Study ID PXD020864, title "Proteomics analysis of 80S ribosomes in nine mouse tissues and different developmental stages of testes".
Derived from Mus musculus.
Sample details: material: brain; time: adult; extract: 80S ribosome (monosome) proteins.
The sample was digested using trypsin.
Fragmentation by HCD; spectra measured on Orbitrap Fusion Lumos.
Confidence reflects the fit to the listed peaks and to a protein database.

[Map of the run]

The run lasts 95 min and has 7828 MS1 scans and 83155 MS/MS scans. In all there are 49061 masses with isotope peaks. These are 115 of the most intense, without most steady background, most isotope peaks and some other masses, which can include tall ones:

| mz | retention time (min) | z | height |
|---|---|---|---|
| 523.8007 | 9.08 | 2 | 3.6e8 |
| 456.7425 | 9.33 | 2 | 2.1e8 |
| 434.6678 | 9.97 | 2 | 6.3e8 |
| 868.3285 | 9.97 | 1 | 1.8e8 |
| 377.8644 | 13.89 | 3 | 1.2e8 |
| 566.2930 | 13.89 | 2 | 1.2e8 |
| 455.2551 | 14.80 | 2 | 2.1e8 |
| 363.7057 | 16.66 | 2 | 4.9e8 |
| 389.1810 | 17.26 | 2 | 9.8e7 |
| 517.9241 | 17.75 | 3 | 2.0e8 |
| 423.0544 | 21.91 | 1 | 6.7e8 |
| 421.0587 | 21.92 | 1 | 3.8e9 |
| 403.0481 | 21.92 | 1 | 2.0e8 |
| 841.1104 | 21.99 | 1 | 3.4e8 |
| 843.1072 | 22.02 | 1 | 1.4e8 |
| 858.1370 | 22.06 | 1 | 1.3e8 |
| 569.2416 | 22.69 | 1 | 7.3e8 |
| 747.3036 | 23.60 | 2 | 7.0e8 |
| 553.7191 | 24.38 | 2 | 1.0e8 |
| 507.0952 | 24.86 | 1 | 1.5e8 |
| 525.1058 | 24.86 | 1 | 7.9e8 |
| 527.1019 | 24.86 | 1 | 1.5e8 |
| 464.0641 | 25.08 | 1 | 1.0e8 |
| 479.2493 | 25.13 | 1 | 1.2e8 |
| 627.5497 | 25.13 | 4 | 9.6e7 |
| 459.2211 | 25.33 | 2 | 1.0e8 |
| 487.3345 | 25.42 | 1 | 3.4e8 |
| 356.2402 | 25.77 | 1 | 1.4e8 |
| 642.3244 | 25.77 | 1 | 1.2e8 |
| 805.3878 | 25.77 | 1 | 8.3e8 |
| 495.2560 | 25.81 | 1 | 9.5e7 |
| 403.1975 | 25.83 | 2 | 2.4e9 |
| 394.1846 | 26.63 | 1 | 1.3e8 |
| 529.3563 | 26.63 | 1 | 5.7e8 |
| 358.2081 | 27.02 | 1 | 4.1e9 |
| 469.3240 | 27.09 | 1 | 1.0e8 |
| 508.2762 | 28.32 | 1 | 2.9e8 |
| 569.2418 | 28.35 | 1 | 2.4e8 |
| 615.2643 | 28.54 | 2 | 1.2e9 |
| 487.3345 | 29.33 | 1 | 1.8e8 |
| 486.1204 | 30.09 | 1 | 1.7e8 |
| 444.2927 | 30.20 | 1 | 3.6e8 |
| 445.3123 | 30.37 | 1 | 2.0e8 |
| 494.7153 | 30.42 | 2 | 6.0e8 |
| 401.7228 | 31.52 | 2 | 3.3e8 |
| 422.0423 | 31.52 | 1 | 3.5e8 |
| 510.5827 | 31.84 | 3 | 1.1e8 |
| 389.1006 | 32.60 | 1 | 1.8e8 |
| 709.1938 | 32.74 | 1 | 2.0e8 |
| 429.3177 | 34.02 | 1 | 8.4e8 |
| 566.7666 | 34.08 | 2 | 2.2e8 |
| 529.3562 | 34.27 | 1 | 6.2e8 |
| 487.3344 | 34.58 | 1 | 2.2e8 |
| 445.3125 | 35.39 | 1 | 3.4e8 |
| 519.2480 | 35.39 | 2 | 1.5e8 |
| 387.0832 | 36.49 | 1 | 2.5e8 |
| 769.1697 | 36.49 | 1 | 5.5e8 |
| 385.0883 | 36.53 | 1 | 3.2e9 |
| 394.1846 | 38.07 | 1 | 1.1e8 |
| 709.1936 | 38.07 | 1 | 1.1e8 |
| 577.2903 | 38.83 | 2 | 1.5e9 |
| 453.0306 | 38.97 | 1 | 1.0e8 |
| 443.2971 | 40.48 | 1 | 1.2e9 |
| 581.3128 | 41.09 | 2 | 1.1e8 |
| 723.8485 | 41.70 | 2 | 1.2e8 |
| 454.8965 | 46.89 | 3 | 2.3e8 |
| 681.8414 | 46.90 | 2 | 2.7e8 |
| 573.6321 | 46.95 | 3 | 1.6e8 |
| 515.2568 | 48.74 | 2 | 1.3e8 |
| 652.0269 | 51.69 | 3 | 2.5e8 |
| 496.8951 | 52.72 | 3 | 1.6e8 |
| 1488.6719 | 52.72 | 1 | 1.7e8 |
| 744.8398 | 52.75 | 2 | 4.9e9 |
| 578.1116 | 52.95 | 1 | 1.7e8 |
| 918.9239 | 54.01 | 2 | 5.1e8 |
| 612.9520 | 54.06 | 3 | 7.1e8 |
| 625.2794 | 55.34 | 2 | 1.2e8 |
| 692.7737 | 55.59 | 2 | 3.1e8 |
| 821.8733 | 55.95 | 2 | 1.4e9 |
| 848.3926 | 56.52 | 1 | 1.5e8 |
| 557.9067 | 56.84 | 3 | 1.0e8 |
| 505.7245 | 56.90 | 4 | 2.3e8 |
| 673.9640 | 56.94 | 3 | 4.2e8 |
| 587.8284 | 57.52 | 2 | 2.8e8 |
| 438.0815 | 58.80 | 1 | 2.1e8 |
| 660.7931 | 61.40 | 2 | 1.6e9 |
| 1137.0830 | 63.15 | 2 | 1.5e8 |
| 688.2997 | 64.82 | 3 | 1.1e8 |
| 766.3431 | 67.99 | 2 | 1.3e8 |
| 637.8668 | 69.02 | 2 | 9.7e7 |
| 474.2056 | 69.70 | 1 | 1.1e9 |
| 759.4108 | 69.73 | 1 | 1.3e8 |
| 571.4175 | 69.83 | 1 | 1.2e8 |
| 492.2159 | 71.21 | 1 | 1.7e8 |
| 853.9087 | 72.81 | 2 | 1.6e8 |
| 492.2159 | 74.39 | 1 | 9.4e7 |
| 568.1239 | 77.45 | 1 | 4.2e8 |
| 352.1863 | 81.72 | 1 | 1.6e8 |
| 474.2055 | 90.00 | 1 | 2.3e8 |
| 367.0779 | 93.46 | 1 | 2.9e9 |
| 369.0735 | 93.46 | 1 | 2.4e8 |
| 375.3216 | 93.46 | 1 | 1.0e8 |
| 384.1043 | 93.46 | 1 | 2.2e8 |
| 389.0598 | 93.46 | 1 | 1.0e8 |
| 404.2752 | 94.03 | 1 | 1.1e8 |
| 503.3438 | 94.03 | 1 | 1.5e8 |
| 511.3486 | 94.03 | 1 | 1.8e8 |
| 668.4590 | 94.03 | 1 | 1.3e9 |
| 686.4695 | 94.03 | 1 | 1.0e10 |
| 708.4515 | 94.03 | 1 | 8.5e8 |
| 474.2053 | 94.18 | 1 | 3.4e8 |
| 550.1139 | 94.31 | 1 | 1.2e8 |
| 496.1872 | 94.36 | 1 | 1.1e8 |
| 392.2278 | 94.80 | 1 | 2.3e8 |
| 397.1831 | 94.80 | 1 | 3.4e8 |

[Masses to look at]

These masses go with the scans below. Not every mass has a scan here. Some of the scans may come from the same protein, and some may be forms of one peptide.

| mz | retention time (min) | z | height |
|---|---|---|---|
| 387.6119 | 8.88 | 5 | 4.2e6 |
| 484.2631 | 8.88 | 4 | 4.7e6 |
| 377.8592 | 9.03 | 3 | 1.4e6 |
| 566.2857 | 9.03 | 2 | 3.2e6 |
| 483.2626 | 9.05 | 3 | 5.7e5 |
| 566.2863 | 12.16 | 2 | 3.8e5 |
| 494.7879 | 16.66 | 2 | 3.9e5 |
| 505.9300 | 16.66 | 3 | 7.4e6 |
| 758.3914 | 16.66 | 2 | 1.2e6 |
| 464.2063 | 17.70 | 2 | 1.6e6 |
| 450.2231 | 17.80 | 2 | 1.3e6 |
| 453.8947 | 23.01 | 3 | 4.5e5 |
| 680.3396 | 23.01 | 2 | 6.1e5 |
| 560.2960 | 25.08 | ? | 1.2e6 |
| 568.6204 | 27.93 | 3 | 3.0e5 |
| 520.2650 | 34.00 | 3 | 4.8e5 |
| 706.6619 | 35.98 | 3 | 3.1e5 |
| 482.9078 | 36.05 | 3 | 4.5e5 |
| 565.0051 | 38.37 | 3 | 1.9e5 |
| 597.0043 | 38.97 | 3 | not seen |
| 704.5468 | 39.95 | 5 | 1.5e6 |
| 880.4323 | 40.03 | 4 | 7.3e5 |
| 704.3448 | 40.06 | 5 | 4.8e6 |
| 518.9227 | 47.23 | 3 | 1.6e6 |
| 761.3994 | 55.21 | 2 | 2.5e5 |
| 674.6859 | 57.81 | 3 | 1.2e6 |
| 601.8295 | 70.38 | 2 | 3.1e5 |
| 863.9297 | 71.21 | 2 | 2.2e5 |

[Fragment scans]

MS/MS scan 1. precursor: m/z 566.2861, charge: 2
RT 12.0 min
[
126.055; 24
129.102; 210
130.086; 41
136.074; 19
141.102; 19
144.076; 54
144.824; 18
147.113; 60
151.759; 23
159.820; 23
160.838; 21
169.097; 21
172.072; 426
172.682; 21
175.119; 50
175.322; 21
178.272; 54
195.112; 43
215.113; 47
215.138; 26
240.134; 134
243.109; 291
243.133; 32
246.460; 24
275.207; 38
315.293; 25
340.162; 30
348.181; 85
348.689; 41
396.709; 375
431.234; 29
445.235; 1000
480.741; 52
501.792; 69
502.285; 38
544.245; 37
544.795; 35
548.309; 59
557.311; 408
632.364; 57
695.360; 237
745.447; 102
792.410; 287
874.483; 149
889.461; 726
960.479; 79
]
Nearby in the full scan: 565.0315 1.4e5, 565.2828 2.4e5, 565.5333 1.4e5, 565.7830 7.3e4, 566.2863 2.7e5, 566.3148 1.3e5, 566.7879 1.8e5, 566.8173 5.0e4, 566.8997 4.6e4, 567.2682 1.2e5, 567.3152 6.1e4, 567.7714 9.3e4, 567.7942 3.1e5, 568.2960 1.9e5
Proposed peptide: [Carbamyl]-GAAPPPAASGHR
Chance of being right: 0.35
Explained peaks: 175.119 = y1 +R, 695.360 = y7, 348.181 = y7(2+), 792.410 = y8 +P, 396.709 = y8(2+), 889.461 = y9 +P, 445.235 = y9(2+), 172.072 = b2 +[Carbamyl]-GA, 243.109 = b3 +A, 340.162 = b4 +P, 144.076 = a2, 215.113 = a3, 141.102 = internal AP-CO, 169.097 = internal AP, 195.112 = internal PP, 240.134 = internal AAP

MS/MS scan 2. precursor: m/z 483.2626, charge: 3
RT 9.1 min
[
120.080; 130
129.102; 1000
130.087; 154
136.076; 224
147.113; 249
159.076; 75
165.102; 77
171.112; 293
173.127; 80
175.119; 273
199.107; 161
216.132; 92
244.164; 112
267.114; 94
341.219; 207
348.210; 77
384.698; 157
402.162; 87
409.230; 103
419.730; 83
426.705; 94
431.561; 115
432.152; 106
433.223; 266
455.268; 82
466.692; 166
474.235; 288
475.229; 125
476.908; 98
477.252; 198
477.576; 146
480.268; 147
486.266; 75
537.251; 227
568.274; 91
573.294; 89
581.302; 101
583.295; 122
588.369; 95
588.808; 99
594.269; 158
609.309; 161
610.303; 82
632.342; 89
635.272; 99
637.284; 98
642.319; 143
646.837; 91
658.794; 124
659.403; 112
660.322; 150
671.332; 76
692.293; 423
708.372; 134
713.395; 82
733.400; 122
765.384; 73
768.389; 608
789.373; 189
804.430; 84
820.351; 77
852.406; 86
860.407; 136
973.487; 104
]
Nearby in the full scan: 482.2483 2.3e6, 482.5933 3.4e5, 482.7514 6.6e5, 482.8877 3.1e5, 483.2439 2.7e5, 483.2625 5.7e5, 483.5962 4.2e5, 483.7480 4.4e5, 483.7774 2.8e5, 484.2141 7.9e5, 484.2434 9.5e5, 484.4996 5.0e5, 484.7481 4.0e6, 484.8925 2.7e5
Proposed peptide: VRTESSEALKAEK
Chance of being right: 0.99
Explained peaks: 147.113 = y1 +K, 588.369 = y5, 659.403 = y6 +A, 486.266 = b4, 573.294 = b5 +S, 660.322 = b6 +S, 789.373 = b7 +E, 860.407 = b8 +A, 973.487 = b9 +L, 129.102 = y1-H2O, 130.087 = y1-NH3, 120.080 = b2-NH3(2+), 642.319 = b6-H2O, 477.252 = p-H2O(3+), 477.576 = p-NH3(3+)

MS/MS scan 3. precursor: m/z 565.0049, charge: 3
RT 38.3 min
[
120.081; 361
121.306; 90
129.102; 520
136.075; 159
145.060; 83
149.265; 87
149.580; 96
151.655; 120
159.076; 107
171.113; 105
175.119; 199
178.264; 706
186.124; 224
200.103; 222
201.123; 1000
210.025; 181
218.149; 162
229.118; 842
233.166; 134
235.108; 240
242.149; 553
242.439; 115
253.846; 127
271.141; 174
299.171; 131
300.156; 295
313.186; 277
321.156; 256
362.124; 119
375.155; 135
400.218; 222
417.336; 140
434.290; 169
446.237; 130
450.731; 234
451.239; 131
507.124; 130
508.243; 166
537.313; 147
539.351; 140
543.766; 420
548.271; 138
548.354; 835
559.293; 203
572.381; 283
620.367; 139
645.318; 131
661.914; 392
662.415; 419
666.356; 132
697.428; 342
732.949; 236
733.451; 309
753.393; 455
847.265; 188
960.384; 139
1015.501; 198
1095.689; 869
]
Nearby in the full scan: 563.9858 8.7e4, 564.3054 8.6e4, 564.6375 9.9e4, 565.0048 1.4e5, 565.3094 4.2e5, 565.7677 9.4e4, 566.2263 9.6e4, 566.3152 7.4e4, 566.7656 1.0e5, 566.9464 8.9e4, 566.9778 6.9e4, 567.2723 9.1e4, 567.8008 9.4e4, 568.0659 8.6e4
Proposed peptide: DLAAGAVPANLKPSKIK
Chance of being right: 0.90
Explained peaks: 572.381 = y5, 1095.689 = y10, 548.354 = y10(2+), 661.914 = y13(2+) +GAV, 697.428 = y14(2+) +A, 732.949 = y15(2+) +A, 229.118 = b2 +DL, 300.156 = b3 +A, 129.102 = y1-H2O, 539.351 = y10-H2O(2+), 201.123 = a2, 200.103 = internal AAG, 271.141 = internal AAGA, 299.171 = internal ANL, 313.186 = internal KPS, 662.415 = y13(2+) M+1, 733.451 = y15(2+) M+1

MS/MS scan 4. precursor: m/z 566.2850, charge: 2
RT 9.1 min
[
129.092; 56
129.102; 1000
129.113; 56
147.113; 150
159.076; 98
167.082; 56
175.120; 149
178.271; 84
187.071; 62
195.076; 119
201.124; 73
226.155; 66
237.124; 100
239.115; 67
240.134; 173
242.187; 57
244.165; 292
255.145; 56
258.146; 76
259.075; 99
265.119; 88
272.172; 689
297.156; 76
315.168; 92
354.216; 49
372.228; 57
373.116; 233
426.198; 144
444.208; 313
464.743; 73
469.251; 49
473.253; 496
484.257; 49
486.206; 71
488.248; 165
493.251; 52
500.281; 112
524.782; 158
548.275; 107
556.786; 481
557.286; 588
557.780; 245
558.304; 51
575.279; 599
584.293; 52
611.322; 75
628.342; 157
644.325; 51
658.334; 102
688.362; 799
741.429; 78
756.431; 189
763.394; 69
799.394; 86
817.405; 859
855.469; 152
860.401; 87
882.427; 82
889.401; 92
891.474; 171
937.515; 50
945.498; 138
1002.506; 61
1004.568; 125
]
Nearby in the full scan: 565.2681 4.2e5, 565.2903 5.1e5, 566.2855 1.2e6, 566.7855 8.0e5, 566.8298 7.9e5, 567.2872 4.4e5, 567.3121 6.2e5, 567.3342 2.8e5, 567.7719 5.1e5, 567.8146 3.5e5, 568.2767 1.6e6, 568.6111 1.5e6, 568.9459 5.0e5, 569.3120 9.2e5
Proposed peptide: GEKELSSEPR
Chance of being right: 0.99
Explained peaks: 175.120 = y1 +R, 272.172 = y2 +P, 488.248 = y4 +SE, 575.279 = y5 +S, 688.362 = y6 +L, 817.405 = y7 +E, 945.498 = y8 +K, 473.253 = y8(2+), 187.071 = b2 +GE, 315.168 = b3 +K, 444.208 = b4 +E, 557.286 = b5 +L, 644.325 = b6 +S, 860.401 = b8 +SE, 255.145 = y2-NH3, 799.394 = y7-H2O, 464.743 = y8-NH3(2+), 297.156 = b3-H2O, 426.198 = b4-H2O, 159.076 = a2, 557.780 = p-NH3(2+), 201.124 = internal LS, 240.134 = internal EK-H2O, 258.146 = internal EK, 129.113 = imm. R

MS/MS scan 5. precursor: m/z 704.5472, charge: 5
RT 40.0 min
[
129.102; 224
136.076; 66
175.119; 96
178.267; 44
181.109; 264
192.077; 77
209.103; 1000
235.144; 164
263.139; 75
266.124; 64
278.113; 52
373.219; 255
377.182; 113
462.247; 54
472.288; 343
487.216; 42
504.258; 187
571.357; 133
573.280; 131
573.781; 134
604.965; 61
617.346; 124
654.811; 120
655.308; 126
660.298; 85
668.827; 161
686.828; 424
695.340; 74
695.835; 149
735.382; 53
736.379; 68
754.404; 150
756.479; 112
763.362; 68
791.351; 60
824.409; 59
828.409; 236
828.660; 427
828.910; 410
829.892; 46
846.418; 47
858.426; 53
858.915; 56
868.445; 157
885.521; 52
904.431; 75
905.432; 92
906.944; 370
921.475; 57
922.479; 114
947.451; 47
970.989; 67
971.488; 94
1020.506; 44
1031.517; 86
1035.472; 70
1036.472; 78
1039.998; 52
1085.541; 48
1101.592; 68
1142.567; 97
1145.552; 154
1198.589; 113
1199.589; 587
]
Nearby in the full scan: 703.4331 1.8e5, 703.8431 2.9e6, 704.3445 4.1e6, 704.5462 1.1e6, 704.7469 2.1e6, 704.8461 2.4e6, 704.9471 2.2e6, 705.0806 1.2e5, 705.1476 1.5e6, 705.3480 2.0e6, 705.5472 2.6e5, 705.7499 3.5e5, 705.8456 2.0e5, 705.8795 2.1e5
Proposed peptide: HAPGVSKEDAEEQTVKPGPEEAMSEEGKVPLSR
Chance of being right: 0.90
Explained peaks: 175.119 = y1 +R, 472.288 = y4 +PLS, 571.357 = y5 +V, 756.479 = y7 +GK, 885.521 = y8 +E, 1101.592 = y10 +SE, 906.944 = y17(2+), 604.965 = y17(3+), 970.989 = y18(2+) +K, 209.103 = b2 +HA, 462.247 = b5 +PGV, 181.109 = a2, 971.488 = y18(2+) M+1

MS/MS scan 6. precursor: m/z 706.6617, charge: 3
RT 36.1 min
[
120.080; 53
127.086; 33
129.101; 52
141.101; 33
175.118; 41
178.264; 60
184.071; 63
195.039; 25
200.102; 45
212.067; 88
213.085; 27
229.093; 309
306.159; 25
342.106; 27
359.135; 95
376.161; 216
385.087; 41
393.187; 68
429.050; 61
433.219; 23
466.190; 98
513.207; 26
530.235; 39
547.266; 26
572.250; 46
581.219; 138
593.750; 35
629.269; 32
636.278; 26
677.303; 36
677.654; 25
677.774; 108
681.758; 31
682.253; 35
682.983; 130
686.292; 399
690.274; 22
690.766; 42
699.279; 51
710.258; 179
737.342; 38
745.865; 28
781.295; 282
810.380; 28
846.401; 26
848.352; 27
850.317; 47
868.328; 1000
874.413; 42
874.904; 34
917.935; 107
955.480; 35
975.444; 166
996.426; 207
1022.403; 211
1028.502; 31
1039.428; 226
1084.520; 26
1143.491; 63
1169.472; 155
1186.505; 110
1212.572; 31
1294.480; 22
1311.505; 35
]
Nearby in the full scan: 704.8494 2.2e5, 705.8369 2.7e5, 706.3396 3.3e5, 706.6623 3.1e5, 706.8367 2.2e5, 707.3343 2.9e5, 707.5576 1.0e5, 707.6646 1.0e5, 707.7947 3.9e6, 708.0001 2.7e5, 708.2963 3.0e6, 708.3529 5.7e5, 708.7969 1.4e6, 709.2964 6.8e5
Proposed peptide: APDSGAEVEREKETWEER
Chance of being right: 0.90
Explained peaks: 175.118 = y1 +R, 745.865 = y11(2+), 810.380 = y12(2+) +E, 874.413 = y14(2+) +GA, 917.935 = y15(2+) +S, 975.444 = y16(2+) +D, 682.983 = y17(3+) +P, 737.342 = y11-NH3(2+), 141.101 = a2

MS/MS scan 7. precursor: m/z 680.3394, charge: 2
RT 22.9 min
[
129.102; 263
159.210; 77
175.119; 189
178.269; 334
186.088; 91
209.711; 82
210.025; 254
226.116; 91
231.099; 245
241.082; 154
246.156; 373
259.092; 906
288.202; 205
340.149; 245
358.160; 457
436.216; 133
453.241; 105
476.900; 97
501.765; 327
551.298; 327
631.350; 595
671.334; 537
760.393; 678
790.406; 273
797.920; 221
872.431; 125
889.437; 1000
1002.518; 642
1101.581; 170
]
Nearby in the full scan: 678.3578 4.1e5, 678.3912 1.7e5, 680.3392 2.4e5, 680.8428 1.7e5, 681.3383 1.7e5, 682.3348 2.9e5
Proposed peptide: EEVLEEGAKEAR
Chance of being right: 0.99
Explained peaks: 175.119 = y1 +R, 246.156 = y2 +A, 631.350 = y6, 760.393 = y7 +E, 889.437 = y8 +E, 1002.518 = y9 +L, 501.765 = y9(2+), 1101.581 = y10 +V, 551.298 = y10(2+), 259.092 = b2 +EE, 358.160 = b3 +V, 436.216 = y8-H2O(2+), 241.082 = b2-H2O, 340.149 = b3-H2O, 231.099 = a2, 671.334 = p-H2O(2+)

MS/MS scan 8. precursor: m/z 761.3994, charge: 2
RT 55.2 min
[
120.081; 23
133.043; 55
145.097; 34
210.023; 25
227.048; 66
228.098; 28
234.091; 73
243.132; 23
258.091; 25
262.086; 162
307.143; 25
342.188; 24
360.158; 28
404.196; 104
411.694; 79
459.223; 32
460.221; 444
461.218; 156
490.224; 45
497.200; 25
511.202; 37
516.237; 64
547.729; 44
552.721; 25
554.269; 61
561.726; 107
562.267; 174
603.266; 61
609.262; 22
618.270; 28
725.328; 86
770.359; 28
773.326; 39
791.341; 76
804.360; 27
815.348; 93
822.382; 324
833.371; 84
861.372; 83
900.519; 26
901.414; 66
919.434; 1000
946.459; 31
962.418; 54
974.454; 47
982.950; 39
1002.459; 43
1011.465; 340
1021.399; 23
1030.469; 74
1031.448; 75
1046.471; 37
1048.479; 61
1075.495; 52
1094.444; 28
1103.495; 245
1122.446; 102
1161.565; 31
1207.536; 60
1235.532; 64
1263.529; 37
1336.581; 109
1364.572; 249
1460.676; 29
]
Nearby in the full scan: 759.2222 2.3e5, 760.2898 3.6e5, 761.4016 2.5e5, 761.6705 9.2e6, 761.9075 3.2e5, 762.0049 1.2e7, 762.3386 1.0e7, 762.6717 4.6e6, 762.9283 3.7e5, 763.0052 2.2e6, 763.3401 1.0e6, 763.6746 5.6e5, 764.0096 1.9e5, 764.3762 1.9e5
Proposed peptide: LDMYVLNPVKDSK
Chance of being right: 0.90
Explained peaks: 900.519 = y8, 360.158 = b3 +LDM, 946.459 = b8

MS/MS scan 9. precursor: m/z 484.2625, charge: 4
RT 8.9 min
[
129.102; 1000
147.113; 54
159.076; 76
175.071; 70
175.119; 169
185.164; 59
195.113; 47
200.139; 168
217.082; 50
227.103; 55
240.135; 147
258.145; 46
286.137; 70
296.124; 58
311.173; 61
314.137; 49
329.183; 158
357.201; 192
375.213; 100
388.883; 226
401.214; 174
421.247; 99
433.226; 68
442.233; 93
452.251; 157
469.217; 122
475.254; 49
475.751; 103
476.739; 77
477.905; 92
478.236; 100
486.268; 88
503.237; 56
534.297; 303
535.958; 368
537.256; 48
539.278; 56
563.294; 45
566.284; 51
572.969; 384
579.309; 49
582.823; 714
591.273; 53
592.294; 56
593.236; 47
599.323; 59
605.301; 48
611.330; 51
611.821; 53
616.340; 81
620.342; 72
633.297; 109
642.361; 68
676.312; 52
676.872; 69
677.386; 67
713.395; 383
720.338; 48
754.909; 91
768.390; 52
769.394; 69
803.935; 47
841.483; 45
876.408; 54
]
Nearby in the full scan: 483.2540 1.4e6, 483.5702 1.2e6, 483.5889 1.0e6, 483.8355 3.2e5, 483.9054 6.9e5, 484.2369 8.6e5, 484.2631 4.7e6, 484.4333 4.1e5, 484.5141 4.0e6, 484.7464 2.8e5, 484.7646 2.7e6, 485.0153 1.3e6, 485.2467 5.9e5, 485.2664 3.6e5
Proposed peptide: AKEPSEKPPEKPSKPER
Chance of being right: 0.99
Explained peaks: 175.119 = y1 +R, 401.214 = y3 +PE, 616.340 = y5 +SK, 713.395 = y6 +P, 357.201 = y6(2+), 841.483 = y7 +K, 421.247 = y7(2+), 534.297 = y9(2+) +PE, 582.823 = y10(2+) +P, 388.883 = y10(3+), 754.909 = y13(2+) +SEK, 535.958 = y14(3+) +P, 200.139 = b2 +AK, 329.183 = b3 +E, 611.330 = b11(2+), 311.173 = b3-H2O, 195.113 = internal PP, 217.082 = internal SE, 227.103 = internal EP, 240.135 = internal KE-H2O, 258.145 = internal KE, 296.124 = internal EPS-H2O, 314.137 = internal EPS, 442.233 = internal KEPS, 452.251 = internal EKPP

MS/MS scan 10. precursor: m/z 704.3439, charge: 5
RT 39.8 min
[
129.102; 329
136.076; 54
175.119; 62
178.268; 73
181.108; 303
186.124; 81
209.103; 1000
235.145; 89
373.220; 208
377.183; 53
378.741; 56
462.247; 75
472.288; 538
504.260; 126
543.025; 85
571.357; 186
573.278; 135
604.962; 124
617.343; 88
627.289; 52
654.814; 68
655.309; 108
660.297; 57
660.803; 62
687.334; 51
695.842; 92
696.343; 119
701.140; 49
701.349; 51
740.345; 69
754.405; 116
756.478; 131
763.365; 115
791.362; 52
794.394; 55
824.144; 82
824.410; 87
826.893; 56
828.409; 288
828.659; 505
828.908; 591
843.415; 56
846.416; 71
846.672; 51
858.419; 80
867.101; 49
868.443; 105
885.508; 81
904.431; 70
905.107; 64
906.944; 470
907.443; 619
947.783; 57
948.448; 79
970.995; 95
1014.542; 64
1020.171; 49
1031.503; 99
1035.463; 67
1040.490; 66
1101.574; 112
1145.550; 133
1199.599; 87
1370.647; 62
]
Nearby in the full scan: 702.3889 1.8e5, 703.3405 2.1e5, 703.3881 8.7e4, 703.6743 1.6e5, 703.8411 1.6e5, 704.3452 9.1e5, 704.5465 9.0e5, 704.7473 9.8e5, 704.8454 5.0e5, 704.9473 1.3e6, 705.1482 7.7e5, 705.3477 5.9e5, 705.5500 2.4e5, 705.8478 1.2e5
Proposed peptide: not identified

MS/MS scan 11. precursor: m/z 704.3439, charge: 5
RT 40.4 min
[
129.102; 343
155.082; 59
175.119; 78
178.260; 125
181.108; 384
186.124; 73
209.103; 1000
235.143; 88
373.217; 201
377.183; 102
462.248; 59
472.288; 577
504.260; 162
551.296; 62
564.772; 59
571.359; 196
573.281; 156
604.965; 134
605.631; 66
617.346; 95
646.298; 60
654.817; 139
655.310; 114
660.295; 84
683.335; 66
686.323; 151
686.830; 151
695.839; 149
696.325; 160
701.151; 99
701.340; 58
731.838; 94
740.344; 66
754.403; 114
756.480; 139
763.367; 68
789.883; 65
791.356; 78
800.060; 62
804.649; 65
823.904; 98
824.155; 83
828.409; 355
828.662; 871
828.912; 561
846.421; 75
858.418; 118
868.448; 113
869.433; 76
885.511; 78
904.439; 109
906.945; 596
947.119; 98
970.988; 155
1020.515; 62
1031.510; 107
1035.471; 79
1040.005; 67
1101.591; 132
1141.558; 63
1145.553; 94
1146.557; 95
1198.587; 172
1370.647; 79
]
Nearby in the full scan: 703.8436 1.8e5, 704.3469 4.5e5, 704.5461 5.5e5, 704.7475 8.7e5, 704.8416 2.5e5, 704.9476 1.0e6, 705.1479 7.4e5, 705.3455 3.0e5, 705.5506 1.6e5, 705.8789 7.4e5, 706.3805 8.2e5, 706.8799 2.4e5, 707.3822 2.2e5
Proposed peptide: not identified

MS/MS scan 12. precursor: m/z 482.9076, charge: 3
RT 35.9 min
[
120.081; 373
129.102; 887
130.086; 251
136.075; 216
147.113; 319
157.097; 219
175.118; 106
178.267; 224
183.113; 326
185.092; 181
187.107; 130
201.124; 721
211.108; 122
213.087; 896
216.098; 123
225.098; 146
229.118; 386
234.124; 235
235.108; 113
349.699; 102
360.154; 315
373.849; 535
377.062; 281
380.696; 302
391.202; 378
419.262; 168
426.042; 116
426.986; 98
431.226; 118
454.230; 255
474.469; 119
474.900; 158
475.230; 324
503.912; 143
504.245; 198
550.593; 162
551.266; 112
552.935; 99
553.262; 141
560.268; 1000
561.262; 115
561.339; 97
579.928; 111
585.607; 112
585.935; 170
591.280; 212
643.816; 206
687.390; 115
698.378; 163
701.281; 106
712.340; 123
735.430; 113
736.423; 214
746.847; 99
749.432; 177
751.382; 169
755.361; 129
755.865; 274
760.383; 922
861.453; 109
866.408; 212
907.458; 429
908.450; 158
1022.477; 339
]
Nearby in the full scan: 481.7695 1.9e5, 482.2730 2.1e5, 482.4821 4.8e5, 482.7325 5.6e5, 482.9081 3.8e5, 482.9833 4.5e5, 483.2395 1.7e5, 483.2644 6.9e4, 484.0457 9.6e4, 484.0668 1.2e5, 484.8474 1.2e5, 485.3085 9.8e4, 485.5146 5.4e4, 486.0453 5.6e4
Proposed peptide: EVVPDFPEDKGSK
Chance of being right: 0.99
Explained peaks: 147.113 = y1 +K, 419.262 = y4 +KGS, 760.383 = y7 +PED, 380.696 = y7(2+), 907.458 = y8 +F, 454.230 = y8(2+), 1022.477 = y9 +D, 560.268 = y10(2+) +P, 373.849 = y10(3+), 229.118 = b2 +EV, 129.102 = y1-H2O, 130.086 = y1-NH3, 551.266 = y10-H2O(2+), 211.108 = b2-H2O, 201.124 = a2, 360.154 = internal PDF, 701.281 = internal PDFPED, 120.081 = imm. F

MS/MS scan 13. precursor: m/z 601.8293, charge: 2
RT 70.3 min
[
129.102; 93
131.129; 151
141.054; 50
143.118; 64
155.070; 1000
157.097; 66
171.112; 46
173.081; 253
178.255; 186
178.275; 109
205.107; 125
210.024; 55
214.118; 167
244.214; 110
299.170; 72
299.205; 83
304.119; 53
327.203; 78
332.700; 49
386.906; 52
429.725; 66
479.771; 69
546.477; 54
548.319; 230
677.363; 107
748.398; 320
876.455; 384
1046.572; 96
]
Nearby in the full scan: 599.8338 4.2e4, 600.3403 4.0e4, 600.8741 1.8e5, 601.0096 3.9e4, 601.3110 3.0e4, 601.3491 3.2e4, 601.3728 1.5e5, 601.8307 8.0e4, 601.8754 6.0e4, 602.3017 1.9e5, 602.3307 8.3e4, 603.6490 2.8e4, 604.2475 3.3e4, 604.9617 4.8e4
Proposed peptide: [Carbamyl]-LGIQAEPLYR
Chance of being right: 0.85
Explained peaks: 548.319 = y4, 677.363 = y5 +E, 748.398 = y6 +A, 876.455 = y7 +Q, 1046.572 = y9 +GI, 157.097 = b1 +[Carbamyl]-L, 214.118 = b2 +G, 327.203 = b3 +I, 429.725 = y7-H2O(2+), 129.102 = a1, 299.205 = a3, 143.118 = internal GI-CO, 171.112 = internal GI, 299.170 = internal GIQ

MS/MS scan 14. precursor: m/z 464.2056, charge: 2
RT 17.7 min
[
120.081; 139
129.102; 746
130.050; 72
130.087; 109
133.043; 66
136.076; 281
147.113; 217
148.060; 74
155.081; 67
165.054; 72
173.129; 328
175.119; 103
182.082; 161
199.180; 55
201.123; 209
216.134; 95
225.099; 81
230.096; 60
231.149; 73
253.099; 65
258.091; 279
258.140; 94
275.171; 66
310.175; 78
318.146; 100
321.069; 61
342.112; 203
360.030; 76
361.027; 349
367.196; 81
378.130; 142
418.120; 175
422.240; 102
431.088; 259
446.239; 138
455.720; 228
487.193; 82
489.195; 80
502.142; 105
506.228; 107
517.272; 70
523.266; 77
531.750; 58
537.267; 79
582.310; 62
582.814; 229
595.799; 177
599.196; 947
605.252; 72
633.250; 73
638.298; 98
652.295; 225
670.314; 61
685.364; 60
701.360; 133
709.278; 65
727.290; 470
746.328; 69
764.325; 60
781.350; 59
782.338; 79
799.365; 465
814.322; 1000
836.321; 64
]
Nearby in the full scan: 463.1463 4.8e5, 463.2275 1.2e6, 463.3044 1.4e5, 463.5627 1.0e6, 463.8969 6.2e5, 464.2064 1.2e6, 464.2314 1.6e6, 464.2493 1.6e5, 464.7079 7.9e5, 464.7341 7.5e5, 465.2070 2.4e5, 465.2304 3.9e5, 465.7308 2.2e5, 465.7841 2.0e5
Proposed peptide: LSKPC[Carbamidomethyl]C[Carbamidomethyl]Y
Chance of being right: 0.99
Explained peaks: 182.082 = y1 +Y, 342.112 = y2 +C[Carbamidomethyl], 502.142 = y3 +C[Carbamidomethyl], 599.196 = y4 +P, 727.290 = y5 +K, 814.322 = y6 +S, 201.123 = b2 +LS, 746.328 = b6, 173.129 = a2, 418.120 = internal PC[Carbamidomethyl]C[Carbamidomethyl], 133.043 = imm. C(cam), 136.076 = imm. Y

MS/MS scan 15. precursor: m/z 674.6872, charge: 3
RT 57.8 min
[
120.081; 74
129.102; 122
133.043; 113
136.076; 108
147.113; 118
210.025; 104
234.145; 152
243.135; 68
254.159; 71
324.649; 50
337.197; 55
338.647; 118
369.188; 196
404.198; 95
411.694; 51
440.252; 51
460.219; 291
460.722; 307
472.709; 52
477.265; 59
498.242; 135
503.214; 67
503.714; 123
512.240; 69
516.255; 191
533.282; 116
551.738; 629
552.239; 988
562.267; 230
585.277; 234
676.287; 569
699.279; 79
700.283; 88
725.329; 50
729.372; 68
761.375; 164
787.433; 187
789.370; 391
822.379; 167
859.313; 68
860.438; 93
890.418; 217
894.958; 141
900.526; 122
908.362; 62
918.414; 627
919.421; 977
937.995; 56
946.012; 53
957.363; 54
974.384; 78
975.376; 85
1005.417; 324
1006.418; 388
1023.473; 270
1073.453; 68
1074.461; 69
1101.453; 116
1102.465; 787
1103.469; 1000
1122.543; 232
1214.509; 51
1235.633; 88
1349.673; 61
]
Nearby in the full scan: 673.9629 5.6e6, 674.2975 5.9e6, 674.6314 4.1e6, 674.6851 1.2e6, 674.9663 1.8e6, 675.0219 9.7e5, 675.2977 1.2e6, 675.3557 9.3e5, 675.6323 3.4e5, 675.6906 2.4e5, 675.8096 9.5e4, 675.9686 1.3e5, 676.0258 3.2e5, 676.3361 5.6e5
Proposed peptide: MGVGRLDMYVLNPVKDSK
Chance of being right: 0.90
Explained peaks: 147.113 = y1 +K, 234.145 = y2 +S, 477.265 = y4 +KD, 337.197 = y6(2+) +PV, 787.433 = y7 +N, 900.526 = y8 +L, 946.012 = y17(2+), 729.372 = b7, 1023.473 = b9 +MY, 512.240 = b9(2+), 1122.543 = b10 +V, 1235.633 = b11 +L, 1349.673 = b12 +N, 894.958 = b16(2+), 129.102 = y1-H2O, 136.076 = imm. Y

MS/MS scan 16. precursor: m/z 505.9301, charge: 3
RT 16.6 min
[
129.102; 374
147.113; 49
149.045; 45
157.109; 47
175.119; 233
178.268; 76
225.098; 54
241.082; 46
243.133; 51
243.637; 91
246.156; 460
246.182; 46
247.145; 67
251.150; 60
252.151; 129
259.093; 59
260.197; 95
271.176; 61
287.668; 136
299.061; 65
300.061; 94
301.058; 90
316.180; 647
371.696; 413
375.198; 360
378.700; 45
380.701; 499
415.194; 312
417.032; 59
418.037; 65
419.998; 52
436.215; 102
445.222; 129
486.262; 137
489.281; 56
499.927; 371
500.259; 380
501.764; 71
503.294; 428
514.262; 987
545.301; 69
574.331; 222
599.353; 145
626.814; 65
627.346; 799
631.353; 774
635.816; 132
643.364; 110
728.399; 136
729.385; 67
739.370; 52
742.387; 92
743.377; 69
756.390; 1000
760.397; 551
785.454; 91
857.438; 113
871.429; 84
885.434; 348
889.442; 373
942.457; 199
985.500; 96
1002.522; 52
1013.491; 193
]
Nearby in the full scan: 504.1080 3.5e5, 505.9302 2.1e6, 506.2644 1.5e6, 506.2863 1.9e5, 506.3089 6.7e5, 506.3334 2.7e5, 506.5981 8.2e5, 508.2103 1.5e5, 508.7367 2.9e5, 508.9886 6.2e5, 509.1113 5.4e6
Compared with scan 7, this peptide measures about 156.10 Da heavier. Recurring here: scan 7's y1, y2, y6, y7, y8, y9 and y9(2+). Shifted by that mass: that scan's b2 to 415.194 (b3 here), b3 to 514.262 (b4 here).
Proposed peptide: REEVLEEGAKEAR
Chance of being right: 0.99
Explained peaks: 175.119 = y1 +R, 246.156 = y2 +A, 375.198 = y3 +E, 503.294 = y4 +K, 252.151 = y4(2+), 574.331 = y5 +A, 287.668 = y5(2+), 631.353 = y6 +G, 316.180 = y6(2+), 760.397 = y7 +E, 380.701 = y7(2+), 889.442 = y8 +E, 445.222 = y8(2+), 1002.522 = y9 +L, 501.764 = y9(2+), 415.194 = b3 +REE, 514.262 = b4 +V, 627.346 = b5 +L, 756.390 = b6 +E, 378.700 = b6(2+), 885.434 = b7 +E, 942.457 = b8 +G, 1013.491 = b9 +A, 635.816 = b11(2+) +KE, 157.109 = y1-H2O, 243.637 = y4-NH3(2+), 742.387 = y7-H2O, 371.696 = y7-H2O(2+), 871.429 = y8-H2O, 436.215 = y8-H2O(2+), 985.500 = y9-NH3, 626.814 = b11-H2O(2+), 599.353 = a5, 728.399 = a6, 857.438 = a7, 499.927 = p-H2O(3+), 500.259 = p-NH3(3+), 241.082 = internal EE-H2O, 243.133 = internal LE, 259.093 = internal EE

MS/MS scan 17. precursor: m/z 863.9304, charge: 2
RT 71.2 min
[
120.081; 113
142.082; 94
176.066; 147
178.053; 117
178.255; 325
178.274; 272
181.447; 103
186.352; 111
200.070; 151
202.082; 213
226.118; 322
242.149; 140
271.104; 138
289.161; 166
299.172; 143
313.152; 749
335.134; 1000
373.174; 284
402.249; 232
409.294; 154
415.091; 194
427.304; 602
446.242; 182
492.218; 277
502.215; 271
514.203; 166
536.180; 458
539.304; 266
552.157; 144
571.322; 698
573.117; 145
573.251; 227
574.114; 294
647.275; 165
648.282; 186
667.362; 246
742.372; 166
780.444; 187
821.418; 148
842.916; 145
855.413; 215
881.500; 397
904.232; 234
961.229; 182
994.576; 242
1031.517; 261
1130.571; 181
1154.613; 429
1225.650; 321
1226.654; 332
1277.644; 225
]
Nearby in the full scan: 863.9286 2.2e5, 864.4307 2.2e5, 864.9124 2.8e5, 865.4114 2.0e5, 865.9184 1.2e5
Proposed peptide: [Carbamyl]-SIEEAC[Carbamidomethyl]LTLQHLNR
Chance of being right: 0.90
Explained peaks: 289.161 = y2 +NR, 402.249 = y3 +L, 539.304 = y4 +H, 667.362 = y5 +Q, 780.444 = y6 +L, 881.500 = y7 +T, 994.576 = y8 +L, 1154.613 = y9 +C[Carbamidomethyl], 1225.650 = y10 +A, 742.372 = y12(2+) +EE, 373.174 = b3 +[Carbamyl]-SIE, 502.215 = b4 +E, 573.251 = b5 +A, 226.118 = b2-H2O, 855.413 = p-NH3(2+), 1226.654 = y10 M+1

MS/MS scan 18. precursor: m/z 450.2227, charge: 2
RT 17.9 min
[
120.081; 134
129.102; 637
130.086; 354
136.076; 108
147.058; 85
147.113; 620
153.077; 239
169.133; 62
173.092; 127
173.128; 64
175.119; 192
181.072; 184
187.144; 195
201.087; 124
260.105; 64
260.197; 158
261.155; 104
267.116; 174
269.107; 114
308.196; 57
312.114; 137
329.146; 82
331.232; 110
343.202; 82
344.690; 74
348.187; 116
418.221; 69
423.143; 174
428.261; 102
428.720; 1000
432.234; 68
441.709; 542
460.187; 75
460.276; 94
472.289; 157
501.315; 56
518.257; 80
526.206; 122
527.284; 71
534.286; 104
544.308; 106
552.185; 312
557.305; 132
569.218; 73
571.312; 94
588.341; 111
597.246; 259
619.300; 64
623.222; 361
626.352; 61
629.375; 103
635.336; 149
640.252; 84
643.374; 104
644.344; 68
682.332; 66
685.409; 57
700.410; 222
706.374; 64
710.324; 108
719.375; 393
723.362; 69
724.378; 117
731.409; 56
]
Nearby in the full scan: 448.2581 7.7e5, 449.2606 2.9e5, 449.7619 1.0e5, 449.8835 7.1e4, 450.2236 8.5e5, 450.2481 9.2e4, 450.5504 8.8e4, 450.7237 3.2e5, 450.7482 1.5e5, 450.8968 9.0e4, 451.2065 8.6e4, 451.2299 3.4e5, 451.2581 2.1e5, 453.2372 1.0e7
Proposed peptide: [Carbamyl]-HMQEALK
Chance of being right: 0.90
Explained peaks: 147.113 = y1 +K, 260.197 = y2 +L, 331.232 = y3 +A, 460.276 = y4 +E, 588.341 = y5 +Q, 719.375 = y6 +M, 181.072 = b1 +[Carbamyl]-H, 312.114 = b2 +M, 569.218 = b4 +QE, 640.252 = b5 +A, 129.102 = y1-H2O, 130.086 = y1-NH3, 571.312 = y5-NH3, 423.143 = b3-NH3, 552.185 = b4-NH3, 623.222 = b5-NH3, 153.077 = a1, 441.709 = p-NH3(2+), 329.146 = internal QEA, 460.187 = internal MQEA

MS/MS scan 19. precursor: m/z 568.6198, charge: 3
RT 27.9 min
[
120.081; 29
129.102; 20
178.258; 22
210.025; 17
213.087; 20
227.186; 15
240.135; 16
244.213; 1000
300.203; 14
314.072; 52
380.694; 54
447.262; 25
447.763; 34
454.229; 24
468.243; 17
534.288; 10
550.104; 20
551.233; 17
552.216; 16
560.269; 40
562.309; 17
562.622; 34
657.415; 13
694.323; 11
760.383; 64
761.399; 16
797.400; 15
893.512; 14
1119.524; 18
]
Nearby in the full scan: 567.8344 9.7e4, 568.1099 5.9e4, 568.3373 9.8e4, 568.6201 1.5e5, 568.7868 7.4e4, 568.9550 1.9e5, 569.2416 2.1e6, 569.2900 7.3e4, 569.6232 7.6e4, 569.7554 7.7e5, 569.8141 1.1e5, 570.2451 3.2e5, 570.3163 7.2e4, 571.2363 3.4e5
Relative to scan 12, the neutral mass is about 257.14 Da heavier. Recurring here: scan 12's y7, y7(2+), y8(2+) and y10(2+).
Proposed peptide: EKEVVPDFPEDKGSK
Chance of being right: 0.90
Explained peaks: 534.288 = y5, 760.383 = y7 +PE, 380.694 = y7(2+), 454.229 = y8(2+) +F, 1119.524 = y10 +PD, 560.269 = y10(2+), 797.400 = b7, 129.102 = y1-H2O, 240.135 = b2-H2O, 468.243 = b4-H2O, 562.622 = p-H2O(3+), 120.081 = imm. F

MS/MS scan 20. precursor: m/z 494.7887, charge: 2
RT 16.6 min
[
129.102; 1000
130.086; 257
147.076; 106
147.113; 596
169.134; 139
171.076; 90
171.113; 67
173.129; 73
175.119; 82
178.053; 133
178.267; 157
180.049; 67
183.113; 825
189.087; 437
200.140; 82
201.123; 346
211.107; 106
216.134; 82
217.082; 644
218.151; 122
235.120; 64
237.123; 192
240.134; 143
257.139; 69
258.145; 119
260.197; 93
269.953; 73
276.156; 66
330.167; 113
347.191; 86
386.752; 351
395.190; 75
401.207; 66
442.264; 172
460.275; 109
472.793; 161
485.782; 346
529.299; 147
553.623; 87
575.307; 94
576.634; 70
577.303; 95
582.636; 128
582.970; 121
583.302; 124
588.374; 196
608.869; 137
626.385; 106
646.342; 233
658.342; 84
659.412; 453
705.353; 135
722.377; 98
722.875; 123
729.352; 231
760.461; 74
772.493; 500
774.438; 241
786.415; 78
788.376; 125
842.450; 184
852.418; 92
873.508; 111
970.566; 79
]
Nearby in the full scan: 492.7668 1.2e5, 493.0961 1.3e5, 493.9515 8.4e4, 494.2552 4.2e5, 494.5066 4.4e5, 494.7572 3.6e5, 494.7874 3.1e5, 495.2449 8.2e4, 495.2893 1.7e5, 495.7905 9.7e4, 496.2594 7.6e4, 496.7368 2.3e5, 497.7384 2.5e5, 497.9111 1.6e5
Proposed peptide: SELAKELAK
Chance of being right: 0.99
Explained peaks: 147.113 = y1 +K, 218.151 = y2 +A, 460.275 = y4 +EL, 588.374 = y5 +K, 659.412 = y6 +A, 772.493 = y7 +L, 386.752 = y7(2+), 217.082 = b2 +SE, 330.167 = b3 +L, 401.207 = b4 +A, 529.299 = b5 +K, 658.342 = b6 +E, 129.102 = y1-H2O, 130.086 = y1-NH3, 200.140 = y2-H2O, 201.123 = y2-NH3, 442.264 = y4-H2O, 189.087 = a2, 485.782 = p-H2O(2+), 240.134 = internal KE-H2O, 258.145 = internal KE

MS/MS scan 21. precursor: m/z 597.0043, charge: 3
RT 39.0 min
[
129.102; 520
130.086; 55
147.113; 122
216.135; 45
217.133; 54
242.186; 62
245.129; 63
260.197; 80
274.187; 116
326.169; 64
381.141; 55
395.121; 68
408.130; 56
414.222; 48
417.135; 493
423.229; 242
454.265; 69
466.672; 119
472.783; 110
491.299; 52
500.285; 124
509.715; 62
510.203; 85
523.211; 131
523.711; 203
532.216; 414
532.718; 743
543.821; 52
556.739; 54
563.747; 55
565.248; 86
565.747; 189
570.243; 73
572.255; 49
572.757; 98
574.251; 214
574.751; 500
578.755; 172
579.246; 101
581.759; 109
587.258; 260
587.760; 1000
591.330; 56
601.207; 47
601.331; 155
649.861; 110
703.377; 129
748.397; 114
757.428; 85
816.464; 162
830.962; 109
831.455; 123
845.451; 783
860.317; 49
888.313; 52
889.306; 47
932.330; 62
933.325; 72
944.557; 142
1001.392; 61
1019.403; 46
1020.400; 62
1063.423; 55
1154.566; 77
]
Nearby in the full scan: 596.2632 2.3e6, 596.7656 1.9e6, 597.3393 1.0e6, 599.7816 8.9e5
Proposed peptide: KFSKPDLKPFTPEVR
Chance of being right: 0.99
Explained peaks: 274.187 = y2 +VR, 500.285 = y4 +PE, 601.331 = y5 +T, 748.397 = y6 +F, 845.451 = y7 +P, 423.229 = y7(2+), 543.821 = y9(2+) +LK, 649.861 = y11(2+) +PD, 757.428 = y13(2+) +SK, 830.962 = y14(2+) +F, 491.299 = b4, 703.377 = b6 +PD, 816.464 = b7 +L, 944.557 = b8 +K, 472.783 = b8(2+), 414.222 = y7-H2O(2+), 591.330 = p-NH3(3+), 454.265 = internal KPDL

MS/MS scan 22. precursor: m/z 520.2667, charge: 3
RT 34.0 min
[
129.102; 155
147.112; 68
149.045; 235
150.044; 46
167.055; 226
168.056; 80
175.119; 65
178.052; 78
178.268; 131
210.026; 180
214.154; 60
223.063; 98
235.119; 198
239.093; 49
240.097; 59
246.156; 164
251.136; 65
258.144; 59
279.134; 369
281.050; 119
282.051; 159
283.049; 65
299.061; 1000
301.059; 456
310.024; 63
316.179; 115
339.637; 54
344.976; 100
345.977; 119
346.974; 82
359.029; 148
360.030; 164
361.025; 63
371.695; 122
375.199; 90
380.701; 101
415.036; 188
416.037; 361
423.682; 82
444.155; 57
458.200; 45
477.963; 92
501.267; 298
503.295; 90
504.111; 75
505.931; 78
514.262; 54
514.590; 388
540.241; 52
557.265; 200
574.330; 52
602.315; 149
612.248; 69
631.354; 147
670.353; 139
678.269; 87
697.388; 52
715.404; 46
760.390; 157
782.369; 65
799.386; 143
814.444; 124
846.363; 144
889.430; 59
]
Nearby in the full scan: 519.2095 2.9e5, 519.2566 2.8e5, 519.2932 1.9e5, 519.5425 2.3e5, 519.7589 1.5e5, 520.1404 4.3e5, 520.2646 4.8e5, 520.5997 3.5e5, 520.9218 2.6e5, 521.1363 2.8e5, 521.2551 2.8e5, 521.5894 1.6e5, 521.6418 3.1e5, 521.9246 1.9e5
Relative to scan 16, this peptide measures about 43.01 Da heavier. The peaks in common include scan 16's y3, y4, y5, y6, y6(2+), y7, y7(2+) and y8. Shifted by that mass: that scan's b3 to 458.200, b4 to 557.265, b5 to 670.353, b6 to 799.386.
Proposed peptide: [Carbamyl]-REEVLEEGAKEAR
Chance of being right: 0.75
Explained peaks: 175.119 = y1 +R, 246.156 = y2 +A, 375.199 = y3 +E, 503.295 = y4 +K, 574.330 = y5 +A, 631.354 = y6 +G, 316.179 = y6(2+), 760.390 = y7 +E, 380.701 = y7(2+), 889.430 = y8 +E, 458.200 = b3 +[Carbamyl]-REE, 557.265 = b4 +V, 279.134 = b4(2+), 670.353 = b5 +L, 799.386 = b6 +E, 371.695 = y7-H2O(2+), 540.241 = b4-NH3, 782.369 = b6-NH3, 514.262 = p-H2O(3+), 514.590 = p-NH3(3+)

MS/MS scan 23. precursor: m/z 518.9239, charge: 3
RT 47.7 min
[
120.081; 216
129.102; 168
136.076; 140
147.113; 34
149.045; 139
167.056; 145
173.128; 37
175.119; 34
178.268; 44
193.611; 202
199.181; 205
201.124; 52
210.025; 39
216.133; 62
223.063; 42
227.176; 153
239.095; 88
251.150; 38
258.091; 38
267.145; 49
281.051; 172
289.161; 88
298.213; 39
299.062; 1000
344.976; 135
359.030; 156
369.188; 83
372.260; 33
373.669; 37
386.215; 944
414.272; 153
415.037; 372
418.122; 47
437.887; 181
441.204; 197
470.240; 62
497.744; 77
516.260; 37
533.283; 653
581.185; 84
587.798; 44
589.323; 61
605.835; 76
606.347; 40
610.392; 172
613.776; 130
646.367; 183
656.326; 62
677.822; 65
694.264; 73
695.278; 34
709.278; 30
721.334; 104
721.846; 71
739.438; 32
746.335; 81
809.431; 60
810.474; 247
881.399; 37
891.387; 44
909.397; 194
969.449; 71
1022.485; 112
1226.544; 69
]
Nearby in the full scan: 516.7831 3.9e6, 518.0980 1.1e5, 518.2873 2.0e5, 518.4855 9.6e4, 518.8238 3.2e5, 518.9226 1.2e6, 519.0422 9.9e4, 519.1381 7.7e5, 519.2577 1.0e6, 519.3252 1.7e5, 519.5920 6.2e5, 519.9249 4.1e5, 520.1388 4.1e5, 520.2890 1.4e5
Against scan 14, the neutral mass is about 627.35 Da heavier. The peaks in common include that scan's b2 and b6. Moved by the same mass: scan 14's y1 to 809.431 (y7 here), y4 to 1226.544 (y10 here).
Proposed peptide: LSKPC[Carbamidomethyl]C[Carbamidomethyl]YIFPGGR
Chance of being right: 0.99
Explained peaks: 175.119 = y1 +R, 289.161 = y3 +GG, 386.215 = y4 +P, 193.611 = y4(2+), 533.283 = y5 +F, 267.145 = y5(2+), 646.367 = y6 +I, 809.431 = y7 +Y, 1226.544 = y10 +PC[Carbamidomethyl]C[Carbamidomethyl], 613.776 = y10(2+), 677.822 = y11(2+) +K, 721.334 = y12(2+) +S, 201.124 = b2 +LS, 746.335 = b6, 373.669 = b6(2+), 909.397 = b7 +Y, 1022.485 = b8 +I, 369.188 = y4-NH3, 516.260 = y5-NH3, 891.387 = b7-H2O, 173.128 = a2, 881.399 = a7, 216.133 = internal SK, 258.091 = internal PC[Carbamidomethyl], 418.122 = internal PC[Carbamidomethyl]C[Carbamidomethyl], 581.185 = internal PC[Carbamidomethyl]C[Carbamidomethyl]Y, 694.264 = internal PC[Carbamidomethyl]C[Carbamidomethyl]YI, 120.081 = imm. F, 136.076 = imm. Y
Likely interfering peptide: LLAEPVPGIK/2 at m/z 518.82, with 147.113 = y1, 227.176 = b2, 298.213 = b3, 414.272 = y4, 610.392 = y6, 739.438 = y7, 810.474 = y8

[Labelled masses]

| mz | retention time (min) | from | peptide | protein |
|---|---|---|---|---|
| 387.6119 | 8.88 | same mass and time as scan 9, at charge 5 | AKEPSEKPPEKPSKPER | Map1a |
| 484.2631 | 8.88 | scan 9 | AKEPSEKPPEKPSKPER | Map1a |
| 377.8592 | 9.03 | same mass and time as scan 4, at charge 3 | GEKELSSEPR | Map1a |
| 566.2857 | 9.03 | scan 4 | GEKELSSEPR | Map1a |
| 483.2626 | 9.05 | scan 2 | VRTESSEALKAEK | Map1a |
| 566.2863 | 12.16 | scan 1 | [Carbamyl]-GAAPPPAASGHR (only a guess) | Map1a, if the peptide is right |
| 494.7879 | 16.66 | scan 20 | SELAKELAK | Map1a |
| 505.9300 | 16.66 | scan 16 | REEVLEEGAKEAR | Map1a |
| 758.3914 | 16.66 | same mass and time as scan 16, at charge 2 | REEVLEEGAKEAR | Map1a |
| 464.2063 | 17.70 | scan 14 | LSKPC[Carbamidomethyl]C[Carbamidomethyl]Y | Map1a (or a close relative) |
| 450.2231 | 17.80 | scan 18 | [Carbamyl]-HMQEALK | Map1a |
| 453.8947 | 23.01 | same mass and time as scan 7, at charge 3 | EEVLEEGAKEAR | Map1a |
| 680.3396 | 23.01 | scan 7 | EEVLEEGAKEAR | Map1a |
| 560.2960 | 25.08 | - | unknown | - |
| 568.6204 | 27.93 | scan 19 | EKEVVPDFPEDKGSK | Map1a |
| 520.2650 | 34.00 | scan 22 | [Carbamyl]-REEVLEEGAKEAR (uncertain) | Map1a, if the peptide is right |
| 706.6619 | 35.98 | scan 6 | APDSGAEVEREKETWEER | Map1a |
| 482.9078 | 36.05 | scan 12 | EVVPDFPEDKGSK | Map1a |
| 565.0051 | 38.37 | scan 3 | DLAAGAVPANLKPSKIK | Map1a |
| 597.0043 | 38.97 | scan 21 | KFSKPDLKPFTPEVR | Map1a |
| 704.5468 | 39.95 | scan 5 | HAPGVSKEDAEEQTVKPGPEEAMSEEGKVPLSR | Map1a |
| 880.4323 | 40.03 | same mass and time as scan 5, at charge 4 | HAPGVSKEDAEEQTVKPGPEEAMSEEGKVPLSR | Map1a |
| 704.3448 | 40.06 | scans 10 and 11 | unknown | - |
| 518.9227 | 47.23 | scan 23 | LSKPC[Carbamidomethyl]C[Carbamidomethyl]YIFPGGR | Map1a (or a close relative) |
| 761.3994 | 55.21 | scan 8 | LDMYVLNPVKDSK | Map1a |
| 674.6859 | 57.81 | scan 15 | MGVGRLDMYVLNPVKDSK | Map1a |
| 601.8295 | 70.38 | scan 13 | [Carbamyl]-LGIQAEPLYR | Map1a |
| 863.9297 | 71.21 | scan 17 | [Carbamyl]-SIEEAC[Carbamidomethyl]LTLQHLNR | Map1a |

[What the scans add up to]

- Scans 2, 3, 4, 5, 6, 7, 8, 9, 12, 13, 14, 15, 16, 17, 18, 19, 20, 21 and 23: 19 peptides of Microtubule-associated protein 1A (Map1a, Q9QYR6). These scans cover residues 35-47, 155-178, 193-210, 298-314, 337-358, 363-392, 458-472, 494-503, 591-605, 608-625, 683-689 and 1029-1061 of its 2776 residues. 2 of the peptides could also come from a close relative. Scans 1 and 22 may belong here too.